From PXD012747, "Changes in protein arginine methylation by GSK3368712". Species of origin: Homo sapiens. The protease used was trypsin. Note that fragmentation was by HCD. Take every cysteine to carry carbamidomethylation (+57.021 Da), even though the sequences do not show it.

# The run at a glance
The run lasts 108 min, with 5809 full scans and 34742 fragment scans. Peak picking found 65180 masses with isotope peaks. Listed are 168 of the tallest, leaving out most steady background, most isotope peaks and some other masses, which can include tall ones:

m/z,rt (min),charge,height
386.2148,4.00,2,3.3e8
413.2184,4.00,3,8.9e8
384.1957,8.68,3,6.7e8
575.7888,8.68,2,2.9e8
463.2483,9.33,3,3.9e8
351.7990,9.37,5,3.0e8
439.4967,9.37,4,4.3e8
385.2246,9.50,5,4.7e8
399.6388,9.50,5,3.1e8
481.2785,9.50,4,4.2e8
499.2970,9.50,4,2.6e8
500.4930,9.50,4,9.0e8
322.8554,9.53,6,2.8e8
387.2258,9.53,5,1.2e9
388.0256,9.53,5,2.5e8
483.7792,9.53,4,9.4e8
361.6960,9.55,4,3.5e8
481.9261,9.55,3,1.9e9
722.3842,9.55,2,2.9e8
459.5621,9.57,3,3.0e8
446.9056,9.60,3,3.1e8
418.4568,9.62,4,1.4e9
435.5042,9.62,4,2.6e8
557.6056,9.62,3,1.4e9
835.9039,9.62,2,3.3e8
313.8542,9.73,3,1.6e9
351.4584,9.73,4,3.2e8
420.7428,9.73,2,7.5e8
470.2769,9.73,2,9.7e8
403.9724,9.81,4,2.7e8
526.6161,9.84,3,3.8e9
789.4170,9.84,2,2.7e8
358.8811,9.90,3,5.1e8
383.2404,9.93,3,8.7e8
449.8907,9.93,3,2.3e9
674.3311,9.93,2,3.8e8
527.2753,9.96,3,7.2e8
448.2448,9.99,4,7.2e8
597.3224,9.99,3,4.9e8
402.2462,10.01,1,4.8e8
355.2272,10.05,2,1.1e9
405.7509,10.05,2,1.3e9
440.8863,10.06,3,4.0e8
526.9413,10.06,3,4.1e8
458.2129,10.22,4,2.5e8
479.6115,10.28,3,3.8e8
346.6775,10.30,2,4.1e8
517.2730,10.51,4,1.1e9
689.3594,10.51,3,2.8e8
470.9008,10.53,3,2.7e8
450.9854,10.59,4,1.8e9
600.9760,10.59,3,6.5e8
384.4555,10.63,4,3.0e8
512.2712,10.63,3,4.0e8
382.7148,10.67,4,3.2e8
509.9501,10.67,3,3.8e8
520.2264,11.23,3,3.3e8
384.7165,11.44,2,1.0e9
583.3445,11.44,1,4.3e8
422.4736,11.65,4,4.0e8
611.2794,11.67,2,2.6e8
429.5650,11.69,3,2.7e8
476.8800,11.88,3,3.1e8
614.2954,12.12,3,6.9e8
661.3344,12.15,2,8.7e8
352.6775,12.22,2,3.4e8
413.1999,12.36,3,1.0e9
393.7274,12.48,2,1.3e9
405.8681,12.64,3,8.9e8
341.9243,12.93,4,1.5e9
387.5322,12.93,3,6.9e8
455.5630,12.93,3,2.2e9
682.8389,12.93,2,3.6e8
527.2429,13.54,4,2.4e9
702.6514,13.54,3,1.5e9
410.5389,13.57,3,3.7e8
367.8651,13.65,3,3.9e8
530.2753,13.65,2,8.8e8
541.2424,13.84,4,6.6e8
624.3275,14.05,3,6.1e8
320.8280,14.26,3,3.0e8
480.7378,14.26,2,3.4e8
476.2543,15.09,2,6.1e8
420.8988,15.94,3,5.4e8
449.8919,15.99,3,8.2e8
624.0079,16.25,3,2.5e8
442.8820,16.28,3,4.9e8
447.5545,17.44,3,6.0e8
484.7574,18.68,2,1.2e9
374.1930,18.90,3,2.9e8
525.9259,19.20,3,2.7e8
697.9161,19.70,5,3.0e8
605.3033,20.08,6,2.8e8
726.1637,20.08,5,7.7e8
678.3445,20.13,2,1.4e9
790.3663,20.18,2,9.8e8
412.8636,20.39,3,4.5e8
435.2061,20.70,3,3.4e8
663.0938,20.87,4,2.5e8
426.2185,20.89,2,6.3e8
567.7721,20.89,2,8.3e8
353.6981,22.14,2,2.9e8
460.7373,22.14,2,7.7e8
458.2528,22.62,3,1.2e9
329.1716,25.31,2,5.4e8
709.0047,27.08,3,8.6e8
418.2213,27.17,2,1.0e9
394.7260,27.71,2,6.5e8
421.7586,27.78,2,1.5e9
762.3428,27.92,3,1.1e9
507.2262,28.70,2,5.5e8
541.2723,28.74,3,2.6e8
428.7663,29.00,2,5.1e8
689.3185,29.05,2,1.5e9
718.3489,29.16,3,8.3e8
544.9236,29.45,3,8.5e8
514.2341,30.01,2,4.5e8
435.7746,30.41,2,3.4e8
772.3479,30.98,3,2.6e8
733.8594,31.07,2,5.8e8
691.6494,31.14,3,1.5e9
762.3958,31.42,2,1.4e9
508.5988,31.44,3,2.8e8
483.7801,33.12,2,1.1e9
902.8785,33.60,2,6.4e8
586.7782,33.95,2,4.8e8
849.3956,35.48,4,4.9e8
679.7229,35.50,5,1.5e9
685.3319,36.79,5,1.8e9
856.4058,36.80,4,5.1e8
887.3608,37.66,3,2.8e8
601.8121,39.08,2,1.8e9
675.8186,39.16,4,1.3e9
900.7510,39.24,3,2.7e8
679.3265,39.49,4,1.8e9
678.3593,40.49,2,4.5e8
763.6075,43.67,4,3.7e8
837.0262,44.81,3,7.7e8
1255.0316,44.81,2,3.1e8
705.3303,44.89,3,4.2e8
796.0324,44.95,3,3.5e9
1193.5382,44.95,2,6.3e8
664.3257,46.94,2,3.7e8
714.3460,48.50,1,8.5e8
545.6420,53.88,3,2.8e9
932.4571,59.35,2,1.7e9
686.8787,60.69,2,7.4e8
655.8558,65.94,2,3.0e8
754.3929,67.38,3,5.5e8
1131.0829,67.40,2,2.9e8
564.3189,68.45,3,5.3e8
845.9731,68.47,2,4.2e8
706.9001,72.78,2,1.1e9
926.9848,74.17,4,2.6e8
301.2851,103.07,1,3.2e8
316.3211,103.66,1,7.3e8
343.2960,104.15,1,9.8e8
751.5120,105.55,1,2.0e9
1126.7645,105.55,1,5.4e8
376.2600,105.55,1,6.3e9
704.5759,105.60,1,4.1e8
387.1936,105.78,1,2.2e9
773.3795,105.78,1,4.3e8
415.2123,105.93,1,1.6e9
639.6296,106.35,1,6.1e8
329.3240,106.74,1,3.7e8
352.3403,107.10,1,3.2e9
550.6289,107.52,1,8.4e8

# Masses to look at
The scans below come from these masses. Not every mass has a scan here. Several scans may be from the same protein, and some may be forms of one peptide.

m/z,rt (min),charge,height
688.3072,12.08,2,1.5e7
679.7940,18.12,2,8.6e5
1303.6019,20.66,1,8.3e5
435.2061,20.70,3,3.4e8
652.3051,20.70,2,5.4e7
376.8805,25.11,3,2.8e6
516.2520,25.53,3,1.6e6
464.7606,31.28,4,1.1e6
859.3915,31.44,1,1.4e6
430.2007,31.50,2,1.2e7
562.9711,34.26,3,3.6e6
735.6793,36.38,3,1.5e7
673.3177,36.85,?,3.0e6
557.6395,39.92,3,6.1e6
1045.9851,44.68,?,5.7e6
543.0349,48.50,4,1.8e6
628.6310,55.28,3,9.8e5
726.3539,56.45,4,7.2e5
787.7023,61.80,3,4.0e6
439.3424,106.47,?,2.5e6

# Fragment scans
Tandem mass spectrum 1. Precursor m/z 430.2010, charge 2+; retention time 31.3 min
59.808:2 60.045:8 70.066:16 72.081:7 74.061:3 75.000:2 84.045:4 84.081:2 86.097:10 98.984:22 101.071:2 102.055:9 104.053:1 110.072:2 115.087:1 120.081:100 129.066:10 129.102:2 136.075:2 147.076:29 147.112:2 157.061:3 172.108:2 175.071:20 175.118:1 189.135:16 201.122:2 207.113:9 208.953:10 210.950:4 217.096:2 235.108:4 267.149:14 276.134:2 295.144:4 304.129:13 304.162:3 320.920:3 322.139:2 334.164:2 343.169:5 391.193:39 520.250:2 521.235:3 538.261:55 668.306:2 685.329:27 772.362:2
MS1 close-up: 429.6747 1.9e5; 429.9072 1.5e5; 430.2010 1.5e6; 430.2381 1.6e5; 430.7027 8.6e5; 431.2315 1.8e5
Rank 1: SSFFSDR[Methyl]
Confidence: 99%
Other contenders: none
Protein: ATP-dependent RNA helicase DDX3X (DDX3X, O00571)
Peak labels: 60.045 -> a1, 120.081 -> F immonium, 147.076 -> a2, 157.061 -> b2-H2O, 172.108 -> y1-NH3, 175.071 -> b2, 189.135 -> y1, 207.113 -> internal SF-CO, 217.096 -> internal SF-H2O, 235.108 -> internal SF, 267.149 -> internal FF-CO, 295.144 -> internal FF, 304.129 -> b3-H2O, 304.162 -> y2, 322.139 -> b3, 334.164 -> y5-H2O 2+, 343.169 -> y5 2+, 391.193 -> y3, 520.250 -> y4-H2O, 521.235 -> y4-NH3, 538.261 -> y4, 668.306 -> y5-NH3, 685.329 -> y5, 772.362 -> y6

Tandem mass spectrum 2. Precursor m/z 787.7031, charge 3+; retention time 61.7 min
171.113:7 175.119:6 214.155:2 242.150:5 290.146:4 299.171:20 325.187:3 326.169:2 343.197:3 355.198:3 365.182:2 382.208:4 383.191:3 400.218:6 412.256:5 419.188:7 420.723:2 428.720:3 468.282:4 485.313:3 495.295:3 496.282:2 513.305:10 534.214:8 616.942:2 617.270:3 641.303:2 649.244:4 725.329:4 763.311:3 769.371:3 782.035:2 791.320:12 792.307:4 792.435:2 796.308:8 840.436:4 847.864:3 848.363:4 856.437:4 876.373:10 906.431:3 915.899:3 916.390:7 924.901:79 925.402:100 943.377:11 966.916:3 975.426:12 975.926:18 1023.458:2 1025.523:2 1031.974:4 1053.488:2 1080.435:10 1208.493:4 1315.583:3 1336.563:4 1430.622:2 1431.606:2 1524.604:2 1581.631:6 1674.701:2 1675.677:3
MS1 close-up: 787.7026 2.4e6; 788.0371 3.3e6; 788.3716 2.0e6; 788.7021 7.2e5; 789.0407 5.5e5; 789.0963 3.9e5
Rank 1: GLQLTPGIGGMQQHFFDDEDR
Confidence: 99%
Other contenders: none
Protein: Nucleoprotein TPR (TPR, P12270)
Peak labels: 171.113 -> b2, 175.119 -> y1, 214.155 -> internal LQ-CO, 242.150 -> internal LQ, 290.146 -> y2, 299.171 -> b3, 325.187 -> internal PGIG, 343.197 -> internal QLT, 382.208 -> internal PGIGG, 412.256 -> b4, 419.188 -> y3, 495.295 -> b5-H2O, 496.282 -> b5-NH3, 513.305 -> b5, 534.214 -> y4, 649.244 -> y5, 782.035 -> precursor-NH3 3+, 791.320 -> y13 2+, 796.308 -> y6, 847.864 -> y14 2+, 848.363 -> y14 2+ iso1, 876.373 -> y15 2+, 915.899 -> y16-H2O 2+, 916.390 -> y16-NH3 2+, 924.901 -> y16 2+, 925.402 -> y16 2+ iso1, 943.377 -> y7, 966.916 -> y17-NH3 2+, 975.426 -> y17 2+, 975.926 -> y17 2+ iso1, 1023.458 -> y18-NH3 2+, 1031.974 -> y18 2+, 1080.435 -> y8, 1208.493 -> y9, 1336.563 -> y10, 1524.604 -> y12, 1581.631 -> y13

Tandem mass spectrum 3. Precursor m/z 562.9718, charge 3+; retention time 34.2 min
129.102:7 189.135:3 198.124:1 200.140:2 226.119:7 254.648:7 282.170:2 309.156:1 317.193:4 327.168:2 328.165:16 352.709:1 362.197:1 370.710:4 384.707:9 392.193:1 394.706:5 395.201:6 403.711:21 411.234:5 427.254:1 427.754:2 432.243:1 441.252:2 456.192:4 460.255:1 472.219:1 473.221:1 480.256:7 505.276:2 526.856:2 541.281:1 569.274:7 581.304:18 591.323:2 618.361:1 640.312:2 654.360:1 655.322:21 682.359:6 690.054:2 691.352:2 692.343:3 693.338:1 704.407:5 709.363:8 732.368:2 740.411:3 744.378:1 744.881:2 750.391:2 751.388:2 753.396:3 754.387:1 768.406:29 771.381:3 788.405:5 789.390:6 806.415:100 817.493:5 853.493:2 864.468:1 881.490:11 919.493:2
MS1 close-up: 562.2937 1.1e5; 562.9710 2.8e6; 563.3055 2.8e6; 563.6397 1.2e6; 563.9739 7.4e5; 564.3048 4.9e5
Rank 1: KAPGGPM[Oxidation]LLPQTYGAR[Methyl]
Confidence: 99%
Other contenders: none
Protein: Spliceosome associated factor 3, U4/U6 recycling protein (SART3, Q15020)
Peak labels: 189.135 -> y1, 198.124 -> internal PQ-CO, 200.140 -> b2, 226.119 -> internal PQ, 254.648 -> b6 2+, 309.156 -> internal PGGP, 317.193 -> y3, 327.168 -> internal PQT, 328.165 -> b7 2+, 384.707 -> b8 2+, 394.706 -> y7-H2O 2+, 395.201 -> y7-NH3 2+, 403.711 -> y7 2+, 411.234 -> b5, 432.243 -> b9-H2O 2+, 441.252 -> b9 2+, 456.192 -> internal PGGPM[Oxidation], 460.255 -> y8 2+, 480.256 -> y4, 569.274 -> internal PGGPM[Oxidation]L, 581.304 -> y5, 591.323 -> b7-CH4SO, 655.322 -> b7, 691.352 -> y6-H2O, 704.407 -> b8-CH4SO, 709.363 -> y6, 740.411 -> a8, 750.391 -> b8-H2O, 751.388 -> b8-NH3, 768.406 -> b8, 788.405 -> y7-H2O, 789.390 -> y7-NH3, 806.415 -> y7, 817.493 -> b9-CH4SO, 853.493 -> a9, 864.468 -> b9-NH3, 881.490 -> b9, 919.493 -> y8

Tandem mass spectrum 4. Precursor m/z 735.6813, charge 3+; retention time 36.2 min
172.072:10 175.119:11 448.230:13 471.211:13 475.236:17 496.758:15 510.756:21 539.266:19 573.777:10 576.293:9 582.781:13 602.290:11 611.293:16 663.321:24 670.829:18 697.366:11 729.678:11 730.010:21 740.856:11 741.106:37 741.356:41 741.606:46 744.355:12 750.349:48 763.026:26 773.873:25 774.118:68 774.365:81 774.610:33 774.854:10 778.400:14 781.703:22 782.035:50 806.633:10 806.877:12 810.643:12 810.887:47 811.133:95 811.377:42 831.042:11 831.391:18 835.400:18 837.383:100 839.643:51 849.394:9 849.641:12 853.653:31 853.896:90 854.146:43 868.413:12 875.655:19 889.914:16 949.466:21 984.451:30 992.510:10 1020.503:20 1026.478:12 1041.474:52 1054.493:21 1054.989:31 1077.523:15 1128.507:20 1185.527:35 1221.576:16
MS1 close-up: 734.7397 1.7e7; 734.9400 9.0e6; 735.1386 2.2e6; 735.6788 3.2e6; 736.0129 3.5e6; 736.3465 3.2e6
Rank 1: PGCRPPLGGGAGSGFSSSQSWR
Confidence: 99%
Other contenders: none
Protein: Zinc finger C3H1 domain-containing protein (ZFC3H1, O60293)
Peak labels: 172.072 -> internal GGG, 175.119 -> y1, 448.230 -> y3, 471.211 -> b4, 475.236 -> b10 2+, 510.756 -> b11 2+, 539.266 -> b12 2+, 573.777 -> b13-H2O 2+, 576.293 -> y4, 582.781 -> b13 2+, 602.290 -> b14-H2O 2+, 611.293 -> b14 2+, 663.321 -> y5, 729.678 -> precursor-H2O 3+, 730.010 -> precursor-NH3 3+, 750.349 -> y6, 778.400 -> b7, 837.383 -> y7, 949.466 -> b10, 984.451 -> y8, 992.510 -> a11, 1020.503 -> b11, 1041.474 -> y9, 1054.493 -> y21 2+, 1054.989 -> y21 2+ iso1, 1077.523 -> b12, 1128.507 -> y10, 1185.527 -> y11, 1221.576 -> b14

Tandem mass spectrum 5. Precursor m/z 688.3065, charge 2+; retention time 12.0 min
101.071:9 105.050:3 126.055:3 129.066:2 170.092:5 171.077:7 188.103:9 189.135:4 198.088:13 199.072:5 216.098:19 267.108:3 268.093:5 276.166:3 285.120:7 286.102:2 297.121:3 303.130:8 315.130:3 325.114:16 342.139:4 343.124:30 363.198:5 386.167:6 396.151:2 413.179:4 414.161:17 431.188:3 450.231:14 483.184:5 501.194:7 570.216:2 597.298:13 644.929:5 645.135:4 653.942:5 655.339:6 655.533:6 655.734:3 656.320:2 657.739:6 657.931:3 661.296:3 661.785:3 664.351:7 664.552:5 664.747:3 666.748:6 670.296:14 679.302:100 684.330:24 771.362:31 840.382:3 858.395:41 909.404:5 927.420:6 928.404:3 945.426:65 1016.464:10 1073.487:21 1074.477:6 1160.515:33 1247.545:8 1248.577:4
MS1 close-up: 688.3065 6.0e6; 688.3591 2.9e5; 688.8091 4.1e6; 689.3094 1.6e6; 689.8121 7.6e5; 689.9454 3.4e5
Rank 1: QSSGASSSSFSSSR[Methyl]
Confidence: 99%
Other contenders: none
Protein: ATP-dependent RNA helicase DDX3X (DDX3X, O00571)
Peak labels: 101.071 -> a1, 129.066 -> internal GA, 188.103 -> a2, 189.135 -> y1, 198.088 -> b2-H2O, 199.072 -> b2-NH3, 216.098 -> b2, 276.166 -> y2, 285.120 -> b3-H2O, 286.102 -> b3-NH3, 303.130 -> b3, 342.139 -> b4-H2O, 343.124 -> b4-NH3, 363.198 -> y3, 413.179 -> b5-H2O, 414.161 -> b5-NH3, 431.188 -> b5, 450.231 -> y4, 501.194 -> b6-NH3, 597.298 -> y5, 679.302 -> precursor-H2O 2+, 684.330 -> y6, 771.362 -> y7, 840.382 -> y8-H2O, 858.395 -> y8, 927.420 -> y9-H2O, 928.404 -> y9-NH3, 945.426 -> y9, 1016.464 -> y10, 1073.487 -> y11, 1160.515 -> y12, 1247.545 -> y13

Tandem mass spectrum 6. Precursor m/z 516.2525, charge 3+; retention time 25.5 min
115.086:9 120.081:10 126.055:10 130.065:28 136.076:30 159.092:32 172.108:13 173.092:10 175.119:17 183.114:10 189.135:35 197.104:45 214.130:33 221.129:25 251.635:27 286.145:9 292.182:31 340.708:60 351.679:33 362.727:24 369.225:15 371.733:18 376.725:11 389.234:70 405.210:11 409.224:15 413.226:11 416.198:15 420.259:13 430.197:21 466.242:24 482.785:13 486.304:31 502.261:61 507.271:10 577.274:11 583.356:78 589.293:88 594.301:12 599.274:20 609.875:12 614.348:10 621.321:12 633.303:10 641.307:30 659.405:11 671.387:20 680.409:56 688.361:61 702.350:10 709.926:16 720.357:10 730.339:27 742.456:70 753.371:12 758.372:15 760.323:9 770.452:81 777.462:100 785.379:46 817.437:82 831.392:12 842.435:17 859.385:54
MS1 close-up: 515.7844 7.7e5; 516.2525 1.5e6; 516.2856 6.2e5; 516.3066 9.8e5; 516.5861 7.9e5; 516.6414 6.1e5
Rank 1: VGR[Methyl]GCWEVSPTER
Confidence: 99%
Other contenders: none
Protein: Abnormal spindle-like microcephaly-associated protein (ASPM, Q8IZT6)
Peak labels: 159.092 -> W immonium, 175.119 -> y1, 251.635 -> y4 2+, 286.145 -> y5-H2O 2+, 405.210 -> y3, 430.197 -> b7 2+, 502.261 -> y4, 589.293 -> y5, 688.361 -> y6, 702.350 -> a6, 730.339 -> b6, 831.392 -> a7, 859.385 -> b7

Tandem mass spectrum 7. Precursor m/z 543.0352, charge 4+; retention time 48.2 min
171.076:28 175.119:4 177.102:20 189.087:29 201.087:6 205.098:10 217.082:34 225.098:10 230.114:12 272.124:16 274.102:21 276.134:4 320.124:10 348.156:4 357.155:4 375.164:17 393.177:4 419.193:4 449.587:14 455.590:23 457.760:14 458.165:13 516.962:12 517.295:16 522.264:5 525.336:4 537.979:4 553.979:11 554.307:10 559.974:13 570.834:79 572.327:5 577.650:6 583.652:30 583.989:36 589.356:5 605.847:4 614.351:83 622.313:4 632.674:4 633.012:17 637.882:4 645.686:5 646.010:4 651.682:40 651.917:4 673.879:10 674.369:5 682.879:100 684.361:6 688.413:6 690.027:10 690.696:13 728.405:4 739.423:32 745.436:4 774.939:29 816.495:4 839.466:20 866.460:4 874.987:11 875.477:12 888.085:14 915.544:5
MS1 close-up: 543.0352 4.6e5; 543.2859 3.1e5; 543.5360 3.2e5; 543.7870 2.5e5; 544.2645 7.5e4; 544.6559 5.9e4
Rank 1: TDGFAEAIHSPQVAGVPR[Methyl]FR
Confidence: 95%
Other contenders: none
Protein: Nucleoprotein TPR (TPR, P12270)
Peak labels: 175.119 -> y1, 177.102 -> internal GF-CO, 189.087 -> a2, 201.087 -> internal AE, 205.098 -> internal GF, 217.082 -> b2, 225.098 -> internal HS, 272.124 -> internal AEA, 274.102 -> b3, 276.134 -> internal GFA, 320.124 -> internal DGF, 348.156 -> internal FAE, 419.193 -> internal FAEA, 455.590 -> y12 3+, 516.962 -> y14 3+, 517.295 -> y14 3+ iso1, 559.974 -> y15 3+, 570.834 -> y10 2+, 572.327 -> y4-NH3, 583.652 -> y16 3+, 583.989 -> y16 3+ iso1, 589.356 -> y4, 605.847 -> y11-NH3 2+, 614.351 -> y11 2+, 632.674 -> y17 3+, 651.682 -> y18 3+, 673.879 -> y12-H2O 2+, 674.369 -> y12-NH3 2+, 682.879 -> y12 2+, 688.413 -> y5, 690.027 -> y19 3+, 739.423 -> y13 2+, 745.436 -> y6, 774.939 -> y14 2+, 816.495 -> y7, 839.466 -> y15 2+, 866.460 -> y16-NH3 2+, 874.987 -> y16 2+, 915.544 -> y8

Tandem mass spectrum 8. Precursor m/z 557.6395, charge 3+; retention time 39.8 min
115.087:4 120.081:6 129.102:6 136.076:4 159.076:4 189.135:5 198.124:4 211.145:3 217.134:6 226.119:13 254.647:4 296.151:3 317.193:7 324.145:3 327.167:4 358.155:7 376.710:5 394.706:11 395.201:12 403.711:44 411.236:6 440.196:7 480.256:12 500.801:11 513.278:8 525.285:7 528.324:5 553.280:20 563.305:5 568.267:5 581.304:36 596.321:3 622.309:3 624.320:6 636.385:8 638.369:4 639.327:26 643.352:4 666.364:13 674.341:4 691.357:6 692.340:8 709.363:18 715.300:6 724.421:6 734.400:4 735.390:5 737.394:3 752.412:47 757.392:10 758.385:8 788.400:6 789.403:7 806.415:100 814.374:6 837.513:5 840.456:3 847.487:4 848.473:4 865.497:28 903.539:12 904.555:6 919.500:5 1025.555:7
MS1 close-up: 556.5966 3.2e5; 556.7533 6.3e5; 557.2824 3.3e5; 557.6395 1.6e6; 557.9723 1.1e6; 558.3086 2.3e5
Relative to scan 3, the neutral mass is about 16.00 Da lighter. Recurring here: scan 3's y1, y3, y4, y5, y6, y7, y7 2+ and y8. Shifted by that mass, divided by the ion's charge: that scan's b7 to 639.327, b8 to 752.412, b8 2+ to 376.710, b9 to 865.497.
Rank 1: KAPGGPMLLPQTYGAR[Methyl]
Confidence: 99%
Other contenders: none
Protein: Spliceosome associated factor 3, U4/U6 recycling protein (SART3, Q15020)
Peak labels: 136.076 -> Y immonium, 189.135 -> y1, 198.124 -> internal PQ-CO, 211.145 -> internal LP, 226.119 -> internal PQ, 254.647 -> b6 2+, 317.193 -> y3, 327.167 -> internal PQT, 376.710 -> b8 2+, 394.706 -> y7-H2O 2+, 395.201 -> y7-NH3 2+, 403.711 -> y7 2+, 411.236 -> b5, 440.196 -> internal PGGPM, 480.256 -> y4, 553.280 -> internal PGGPML, 581.304 -> y5, 639.327 -> b7, 691.357 -> y6-H2O, 692.340 -> y6-NH3, 709.363 -> y6, 724.421 -> a8, 734.400 -> b8-H2O, 735.390 -> b8-NH3, 752.412 -> b8, 788.400 -> y7-H2O, 806.415 -> y7, 847.487 -> b9-H2O, 848.473 -> b9-NH3, 865.497 -> b9, 919.500 -> y8

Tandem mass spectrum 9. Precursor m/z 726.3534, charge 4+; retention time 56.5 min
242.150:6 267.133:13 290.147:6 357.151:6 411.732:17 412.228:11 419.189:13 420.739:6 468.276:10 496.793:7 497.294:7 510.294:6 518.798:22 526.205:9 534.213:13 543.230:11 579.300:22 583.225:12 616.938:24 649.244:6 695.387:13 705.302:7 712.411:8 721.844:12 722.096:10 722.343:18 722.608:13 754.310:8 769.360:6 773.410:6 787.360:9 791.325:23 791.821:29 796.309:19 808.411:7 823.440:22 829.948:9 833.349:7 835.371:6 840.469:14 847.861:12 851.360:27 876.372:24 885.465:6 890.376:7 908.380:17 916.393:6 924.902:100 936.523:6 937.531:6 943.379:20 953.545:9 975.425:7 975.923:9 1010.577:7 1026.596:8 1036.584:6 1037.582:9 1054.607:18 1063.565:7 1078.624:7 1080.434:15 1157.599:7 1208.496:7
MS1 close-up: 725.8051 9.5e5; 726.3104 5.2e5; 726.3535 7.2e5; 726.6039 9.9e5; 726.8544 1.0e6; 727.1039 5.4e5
Relative to scan 2, the neutral mass is about 541.30 Da heavier. Recurring here: that scan's y7, y8, y9, y13 2+, y14 2+, y15 2+, y16 2+ and y17 2+. Moved by the same mass: that scan's b2 to 712.411 (b7 here), b3 to 840.469 (b8 here), b4 to 953.545 (b9 here), b5 to 1054.607 (b10 here).
Rank 1: QSVGR[Methyl]GLQLTPGIGGMQQHFFDDEDR
Confidence: 99%
Other contenders: none
Protein: Nucleoprotein TPR (TPR, P12270)
Peak labels: 242.150 -> internal LQ, 290.147 -> y2, 411.732 -> b8-H2O 2+, 412.228 -> b8-NH3 2+, 419.189 -> y3, 420.739 -> b8 2+, 468.276 -> b9-H2O 2+, 518.798 -> b10-H2O 2+, 534.213 -> y4, 616.938 -> y16 3+, 649.244 -> y5, 695.387 -> b7-NH3, 712.411 -> b7, 721.844 -> precursor-H2O 4+, 722.096 -> precursor-NH3 4+, 722.343 -> precursor-NH3 4+ iso1, 754.310 -> y12-NH3 2+, 791.325 -> y13 2+, 791.821 -> y13 2+ iso1, 796.309 -> y6, 823.440 -> b8-NH3, 840.469 -> b8, 847.861 -> y14 2+, 876.372 -> y15 2+, 916.393 -> y16-NH3 2+, 924.902 -> y16 2+, 936.523 -> b9-NH3, 937.531 -> b9-NH3 iso1, 943.379 -> y7, 953.545 -> b9, 975.425 -> y17 2+, 975.923 -> y17 2+ iso1, 1036.584 -> b10-H2O, 1037.582 -> b10-NH3, 1054.607 -> b10, 1080.434 -> y8, 1208.496 -> y9

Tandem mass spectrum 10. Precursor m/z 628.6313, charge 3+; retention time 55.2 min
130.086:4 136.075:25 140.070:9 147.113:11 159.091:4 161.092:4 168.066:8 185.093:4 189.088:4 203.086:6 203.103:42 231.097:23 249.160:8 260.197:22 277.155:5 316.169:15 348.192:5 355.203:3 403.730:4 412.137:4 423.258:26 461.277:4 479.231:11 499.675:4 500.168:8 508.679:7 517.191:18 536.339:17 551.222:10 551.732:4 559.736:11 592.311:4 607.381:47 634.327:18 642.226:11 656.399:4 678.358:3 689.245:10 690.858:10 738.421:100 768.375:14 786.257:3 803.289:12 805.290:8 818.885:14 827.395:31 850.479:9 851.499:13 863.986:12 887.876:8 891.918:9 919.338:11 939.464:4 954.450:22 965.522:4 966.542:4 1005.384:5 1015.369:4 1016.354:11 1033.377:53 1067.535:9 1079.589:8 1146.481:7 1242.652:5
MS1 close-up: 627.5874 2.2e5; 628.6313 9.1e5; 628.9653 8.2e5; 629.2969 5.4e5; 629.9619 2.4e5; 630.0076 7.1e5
Rank 1: TECNHYNNIMALYLK
Confidence: 99%
Other contenders: none
Protein: DNA damage-binding protein 1 (DDB1, Q16531)
Peak labels: 130.086 -> y1-NH3, 136.075 -> Y immonium, 147.113 -> y1, 203.086 -> internal MA, 203.103 -> a2, 231.097 -> b2, 249.160 -> internal LY-CO, 260.197 -> y2, 277.155 -> internal LY, 316.169 -> internal IMA, 348.192 -> internal ALY, 412.137 -> internal CNH, 423.258 -> y3, 461.277 -> internal ALYL, 479.231 -> internal MALY, 508.679 -> b8-NH3 2+, 517.191 -> b8 2+, 536.339 -> y4, 607.381 -> y5, 642.226 -> b5, 738.421 -> y6, 805.290 -> b6, 818.885 -> y13-NH3 2+, 827.395 -> y13 2+, 851.499 -> y7, 891.918 -> y14 2+, 919.338 -> b7, 1005.384 -> a8, 1015.369 -> b8-H2O, 1016.354 -> b8-NH3, 1033.377 -> b8, 1079.589 -> y9, 1242.652 -> y10

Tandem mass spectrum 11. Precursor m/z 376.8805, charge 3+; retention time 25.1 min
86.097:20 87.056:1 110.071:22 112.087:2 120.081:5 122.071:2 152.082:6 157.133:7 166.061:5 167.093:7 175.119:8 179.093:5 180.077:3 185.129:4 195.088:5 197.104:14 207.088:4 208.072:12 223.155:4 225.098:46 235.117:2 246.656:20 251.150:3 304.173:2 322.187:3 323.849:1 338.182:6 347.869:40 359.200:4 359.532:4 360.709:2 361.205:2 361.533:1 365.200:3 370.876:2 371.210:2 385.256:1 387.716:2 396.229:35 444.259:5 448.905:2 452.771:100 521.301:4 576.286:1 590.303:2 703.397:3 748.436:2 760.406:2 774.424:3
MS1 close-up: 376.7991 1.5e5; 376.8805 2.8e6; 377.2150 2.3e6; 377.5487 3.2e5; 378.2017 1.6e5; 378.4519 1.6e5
Rank 1: SHLALDR[Methyl]FR
Confidence: 99%
Other contenders: none
Protein: Zinc finger C3H1 domain-containing protein (ZFC3H1, O60293)
Peak labels: 86.097 -> L/I immonium, 110.071 -> H immonium, 112.087 -> R-NH3 immonium, 120.081 -> F immonium, 157.133 -> internal LA-CO, 175.119 -> y1, 185.129 -> internal LA, 197.104 -> a2, 207.088 -> b2-H2O, 223.155 -> internal HL-CO, 225.098 -> b2, 246.656 -> y3 2+, 251.150 -> internal HL, 304.173 -> y4 2+, 322.187 -> y2, 338.182 -> b3, 347.869 -> y8 3+, 360.709 -> y5 2+, 370.876 -> precursor-H2O 3+, 371.210 -> precursor-H2O 3+ iso1, 387.716 -> y6-NH3 2+, 396.229 -> y6 2+, 444.259 -> y7-NH3 2+, 452.771 -> y7 2+, 521.301 -> y8 2+, 590.303 -> y4-NH3, 774.424 -> y6-NH3

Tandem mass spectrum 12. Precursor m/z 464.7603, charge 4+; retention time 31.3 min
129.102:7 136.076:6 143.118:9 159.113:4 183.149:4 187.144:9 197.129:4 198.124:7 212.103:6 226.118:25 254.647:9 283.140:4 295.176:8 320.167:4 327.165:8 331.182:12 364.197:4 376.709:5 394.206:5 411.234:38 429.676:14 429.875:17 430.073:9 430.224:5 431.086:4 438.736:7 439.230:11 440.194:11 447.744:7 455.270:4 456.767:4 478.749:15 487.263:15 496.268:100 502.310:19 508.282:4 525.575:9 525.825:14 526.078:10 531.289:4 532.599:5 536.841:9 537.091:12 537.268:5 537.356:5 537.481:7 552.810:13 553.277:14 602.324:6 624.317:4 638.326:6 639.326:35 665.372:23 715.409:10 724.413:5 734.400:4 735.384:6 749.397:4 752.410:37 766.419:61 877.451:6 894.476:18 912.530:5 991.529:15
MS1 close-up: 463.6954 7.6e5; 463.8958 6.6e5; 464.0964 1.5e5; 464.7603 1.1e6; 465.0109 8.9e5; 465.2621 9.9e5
Against scan 8, the neutral mass is about 185.12 Da heavier. Shared peaks include scan 8's b5, b6 2+, b7, b8 and b8 2+. Moved by the same mass: scan 8's y3 to 502.310 (y5 here), y4 to 665.372 (y6 here), y5 to 766.419 (y7 here), y6 to 894.476 (y8 here), y7 to 991.529 (y9 here).
Rank 1: KAPGGPMLLPQTYGAR[Methyl]GK
Confidence: 98%
Other contenders: none
Protein: Spliceosome associated factor 3, U4/U6 recycling protein (SART3, Q15020)
Peak labels: 129.102 -> y1-H2O, 136.076 -> Y immonium, 198.124 -> internal PQ-CO, 212.103 -> internal PGG, 226.118 -> internal PQ, 254.647 -> b6 2+, 283.140 -> internal APGG, 320.167 -> b7 2+, 327.165 -> internal PQT, 331.182 -> y9 3+, 376.709 -> b8 2+, 394.206 -> b5-NH3, 411.234 -> b5, 438.736 -> y8-H2O 2+, 439.230 -> y8-NH3 2+, 440.194 -> internal PGGPM, 447.744 -> y8 2+, 455.270 -> internal PMLL, 487.263 -> y9-H2O 2+, 496.268 -> y9 2+, 502.310 -> y5, 508.282 -> b6, 552.810 -> y10 2+, 553.277 -> internal PGGPML, 639.326 -> b7, 665.372 -> y6, 724.413 -> a8, 734.400 -> b8-H2O, 735.384 -> b8-NH3, 749.397 -> y7-NH3, 752.410 -> b8, 766.419 -> y7, 877.451 -> y8-NH3, 894.476 -> y8, 991.529 -> y9

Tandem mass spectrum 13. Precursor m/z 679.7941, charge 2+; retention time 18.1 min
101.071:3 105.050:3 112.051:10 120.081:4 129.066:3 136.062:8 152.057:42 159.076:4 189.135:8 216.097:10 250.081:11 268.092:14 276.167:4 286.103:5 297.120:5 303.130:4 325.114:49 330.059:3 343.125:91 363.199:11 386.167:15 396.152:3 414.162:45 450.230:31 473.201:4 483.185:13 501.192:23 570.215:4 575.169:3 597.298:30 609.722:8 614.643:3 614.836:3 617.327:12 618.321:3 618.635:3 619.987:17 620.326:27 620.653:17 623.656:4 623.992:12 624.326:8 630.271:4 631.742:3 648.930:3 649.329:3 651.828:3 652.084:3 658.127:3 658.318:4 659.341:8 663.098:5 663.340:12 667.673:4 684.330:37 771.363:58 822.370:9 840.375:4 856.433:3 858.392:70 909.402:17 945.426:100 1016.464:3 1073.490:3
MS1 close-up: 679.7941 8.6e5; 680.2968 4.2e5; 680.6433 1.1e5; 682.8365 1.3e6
Compared with scan 5, this peptide measures about 17.02 Da lighter. The peaks in common include scan 5's y4, y5, y6, y7, y8, y9, y10 and y11. Moved by the same mass: that scan's b3 to 286.103, b5 to 414.162.
Rank 1: [Gln->pyro-Glu]-QSSGASSSSFSSSR[Methyl]
Confidence: 99%
Other contenders: none
Protein: ATP-dependent RNA helicase DDX3X (DDX3X, O00571)
Peak labels: 101.071 -> Q immonium, 120.081 -> F immonium, 129.066 -> internal GA, 159.076 -> internal AS, 189.135 -> y1, 216.097 -> internal SGA, 268.092 -> b3-H2O, 276.167 -> y2, 286.103 -> b3, 303.130 -> internal SSGA, 325.114 -> b4-H2O, 343.125 -> b4, 363.199 -> y3, 386.167 -> a5, 396.152 -> b5-H2O, 414.162 -> b5, 450.230 -> y4, 473.201 -> a6, 483.185 -> b6-H2O, 501.192 -> b6, 570.215 -> b7-H2O, 597.298 -> y5, 684.330 -> y6, 771.363 -> y7, 858.392 -> y8, 945.426 -> y9, 1016.464 -> y10, 1073.490 -> y11

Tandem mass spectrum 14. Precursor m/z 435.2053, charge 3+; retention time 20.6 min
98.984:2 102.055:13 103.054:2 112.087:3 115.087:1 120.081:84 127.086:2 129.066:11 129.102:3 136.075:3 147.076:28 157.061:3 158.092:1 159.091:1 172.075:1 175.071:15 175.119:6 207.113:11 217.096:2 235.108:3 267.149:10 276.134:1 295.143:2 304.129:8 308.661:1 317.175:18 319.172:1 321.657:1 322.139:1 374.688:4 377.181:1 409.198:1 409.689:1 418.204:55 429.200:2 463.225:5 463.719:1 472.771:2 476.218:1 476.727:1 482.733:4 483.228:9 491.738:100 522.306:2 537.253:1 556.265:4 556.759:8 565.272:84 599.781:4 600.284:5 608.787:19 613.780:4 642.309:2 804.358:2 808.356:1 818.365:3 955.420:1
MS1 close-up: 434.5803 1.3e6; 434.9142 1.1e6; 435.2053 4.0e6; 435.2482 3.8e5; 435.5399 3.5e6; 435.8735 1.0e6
Relative to scan 1, the neutral mass is about 444.21 Da heavier. Recurring here: that scan's b2 and b3. Moved by the same mass, divided by the ion's charge: that scan's y5 2+ to 565.272 (y10 2+ here).
Rank 1: SSFFSDR[Methyl]GSGSR
Confidence: 99%
Other contenders: none
Protein: ATP-dependent RNA helicase DDX3X (DDX3X, O00571)
Peak labels: 112.087 -> R-NH3 immonium, 120.081 -> F immonium, 147.076 -> a2, 157.061 -> b2-H2O, 158.092 -> y1-NH3, 175.071 -> b2, 175.119 -> y1, 207.113 -> internal SF-CO, 217.096 -> internal SF-H2O, 235.108 -> internal SF, 267.149 -> internal FF-CO, 295.143 -> internal FF, 304.129 -> b3-H2O, 308.661 -> y6-NH3 2+, 317.175 -> y6 2+, 319.172 -> y3, 322.139 -> b3, 374.688 -> y7 2+, 377.181 -> y10 3+, 409.198 -> y8-H2O 2+, 409.689 -> y8-NH3 2+, 418.204 -> y8 2+, 429.200 -> precursor-H2O 3+, 463.225 -> y5, 482.733 -> y9-H2O 2+, 483.228 -> y9-NH3 2+, 491.738 -> y9 2+, 556.265 -> y10-H2O 2+, 556.759 -> y10-NH3 2+, 565.272 -> y10 2+, 599.781 -> y11-H2O 2+, 600.284 -> y11-H2O 2+ iso1, 608.787 -> y11 2+

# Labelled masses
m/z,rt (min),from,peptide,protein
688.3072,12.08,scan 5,QSSGASSSSFSSSR[Methyl],DDX3X
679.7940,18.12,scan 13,[Gln->pyro-Glu]-QSSGASSSSFSSSR[Methyl],DDX3X
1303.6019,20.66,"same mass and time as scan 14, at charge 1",SSFFSDR[Methyl]GSGSR,DDX3X
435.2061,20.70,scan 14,SSFFSDR[Methyl]GSGSR,DDX3X
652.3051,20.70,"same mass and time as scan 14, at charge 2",SSFFSDR[Methyl]GSGSR,DDX3X
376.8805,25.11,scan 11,SHLALDR[Methyl]FR,ZFC3H1
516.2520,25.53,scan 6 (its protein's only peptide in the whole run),VGR[Methyl]GCWEVSPTER,ASPM (rests on one peptide)
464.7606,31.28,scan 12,KAPGGPMLLPQTYGAR[Methyl]GK,SART3
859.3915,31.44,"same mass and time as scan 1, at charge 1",SSFFSDR[Methyl],DDX3X
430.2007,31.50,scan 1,SSFFSDR[Methyl],DDX3X
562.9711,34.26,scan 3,KAPGGPM[Oxidation]LLPQTYGAR[Methyl],SART3
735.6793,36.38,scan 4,PGCRPPLGGGAGSGFSSSQSWR,ZFC3H1
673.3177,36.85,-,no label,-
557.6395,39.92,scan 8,KAPGGPMLLPQTYGAR[Methyl],SART3
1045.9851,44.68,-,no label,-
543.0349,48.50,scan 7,TDGFAEAIHSPQVAGVPR[Methyl]FR,TPR
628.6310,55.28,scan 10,TECNHYNNIMALYLK,DDB1
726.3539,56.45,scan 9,QSVGR[Methyl]GLQLTPGIGGMQQHFFDDEDR,TPR
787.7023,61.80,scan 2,GLQLTPGIGGMQQHFFDDEDR,TPR
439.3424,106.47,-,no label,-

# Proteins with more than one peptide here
- Scans 1, 5, 13 and 14: 3 peptides of ATP-dependent RNA helicase DDX3X (DDX3X, O00571). These scans cover residues 82-93 and 604-617 of its 662 residues.
- Scans 2, 7 and 9: 3 peptides of Nucleoprotein TPR (TPR, P12270). These scans cover residues 2107-2132 and 2146-2165 of its 2363 residues.
- Scans 3, 8 and 12: 2 peptides of Spliceosome associated factor 3, U4/U6 recycling protein (SART3, Q15020). These scans cover residues 891-908 of its 963 residues.
- Scans 4 and 11: 2 peptides of Zinc finger C3H1 domain-containing protein (ZFC3H1, O60293). These scans cover residues 137-145 and 170-191 of its 1989 residues.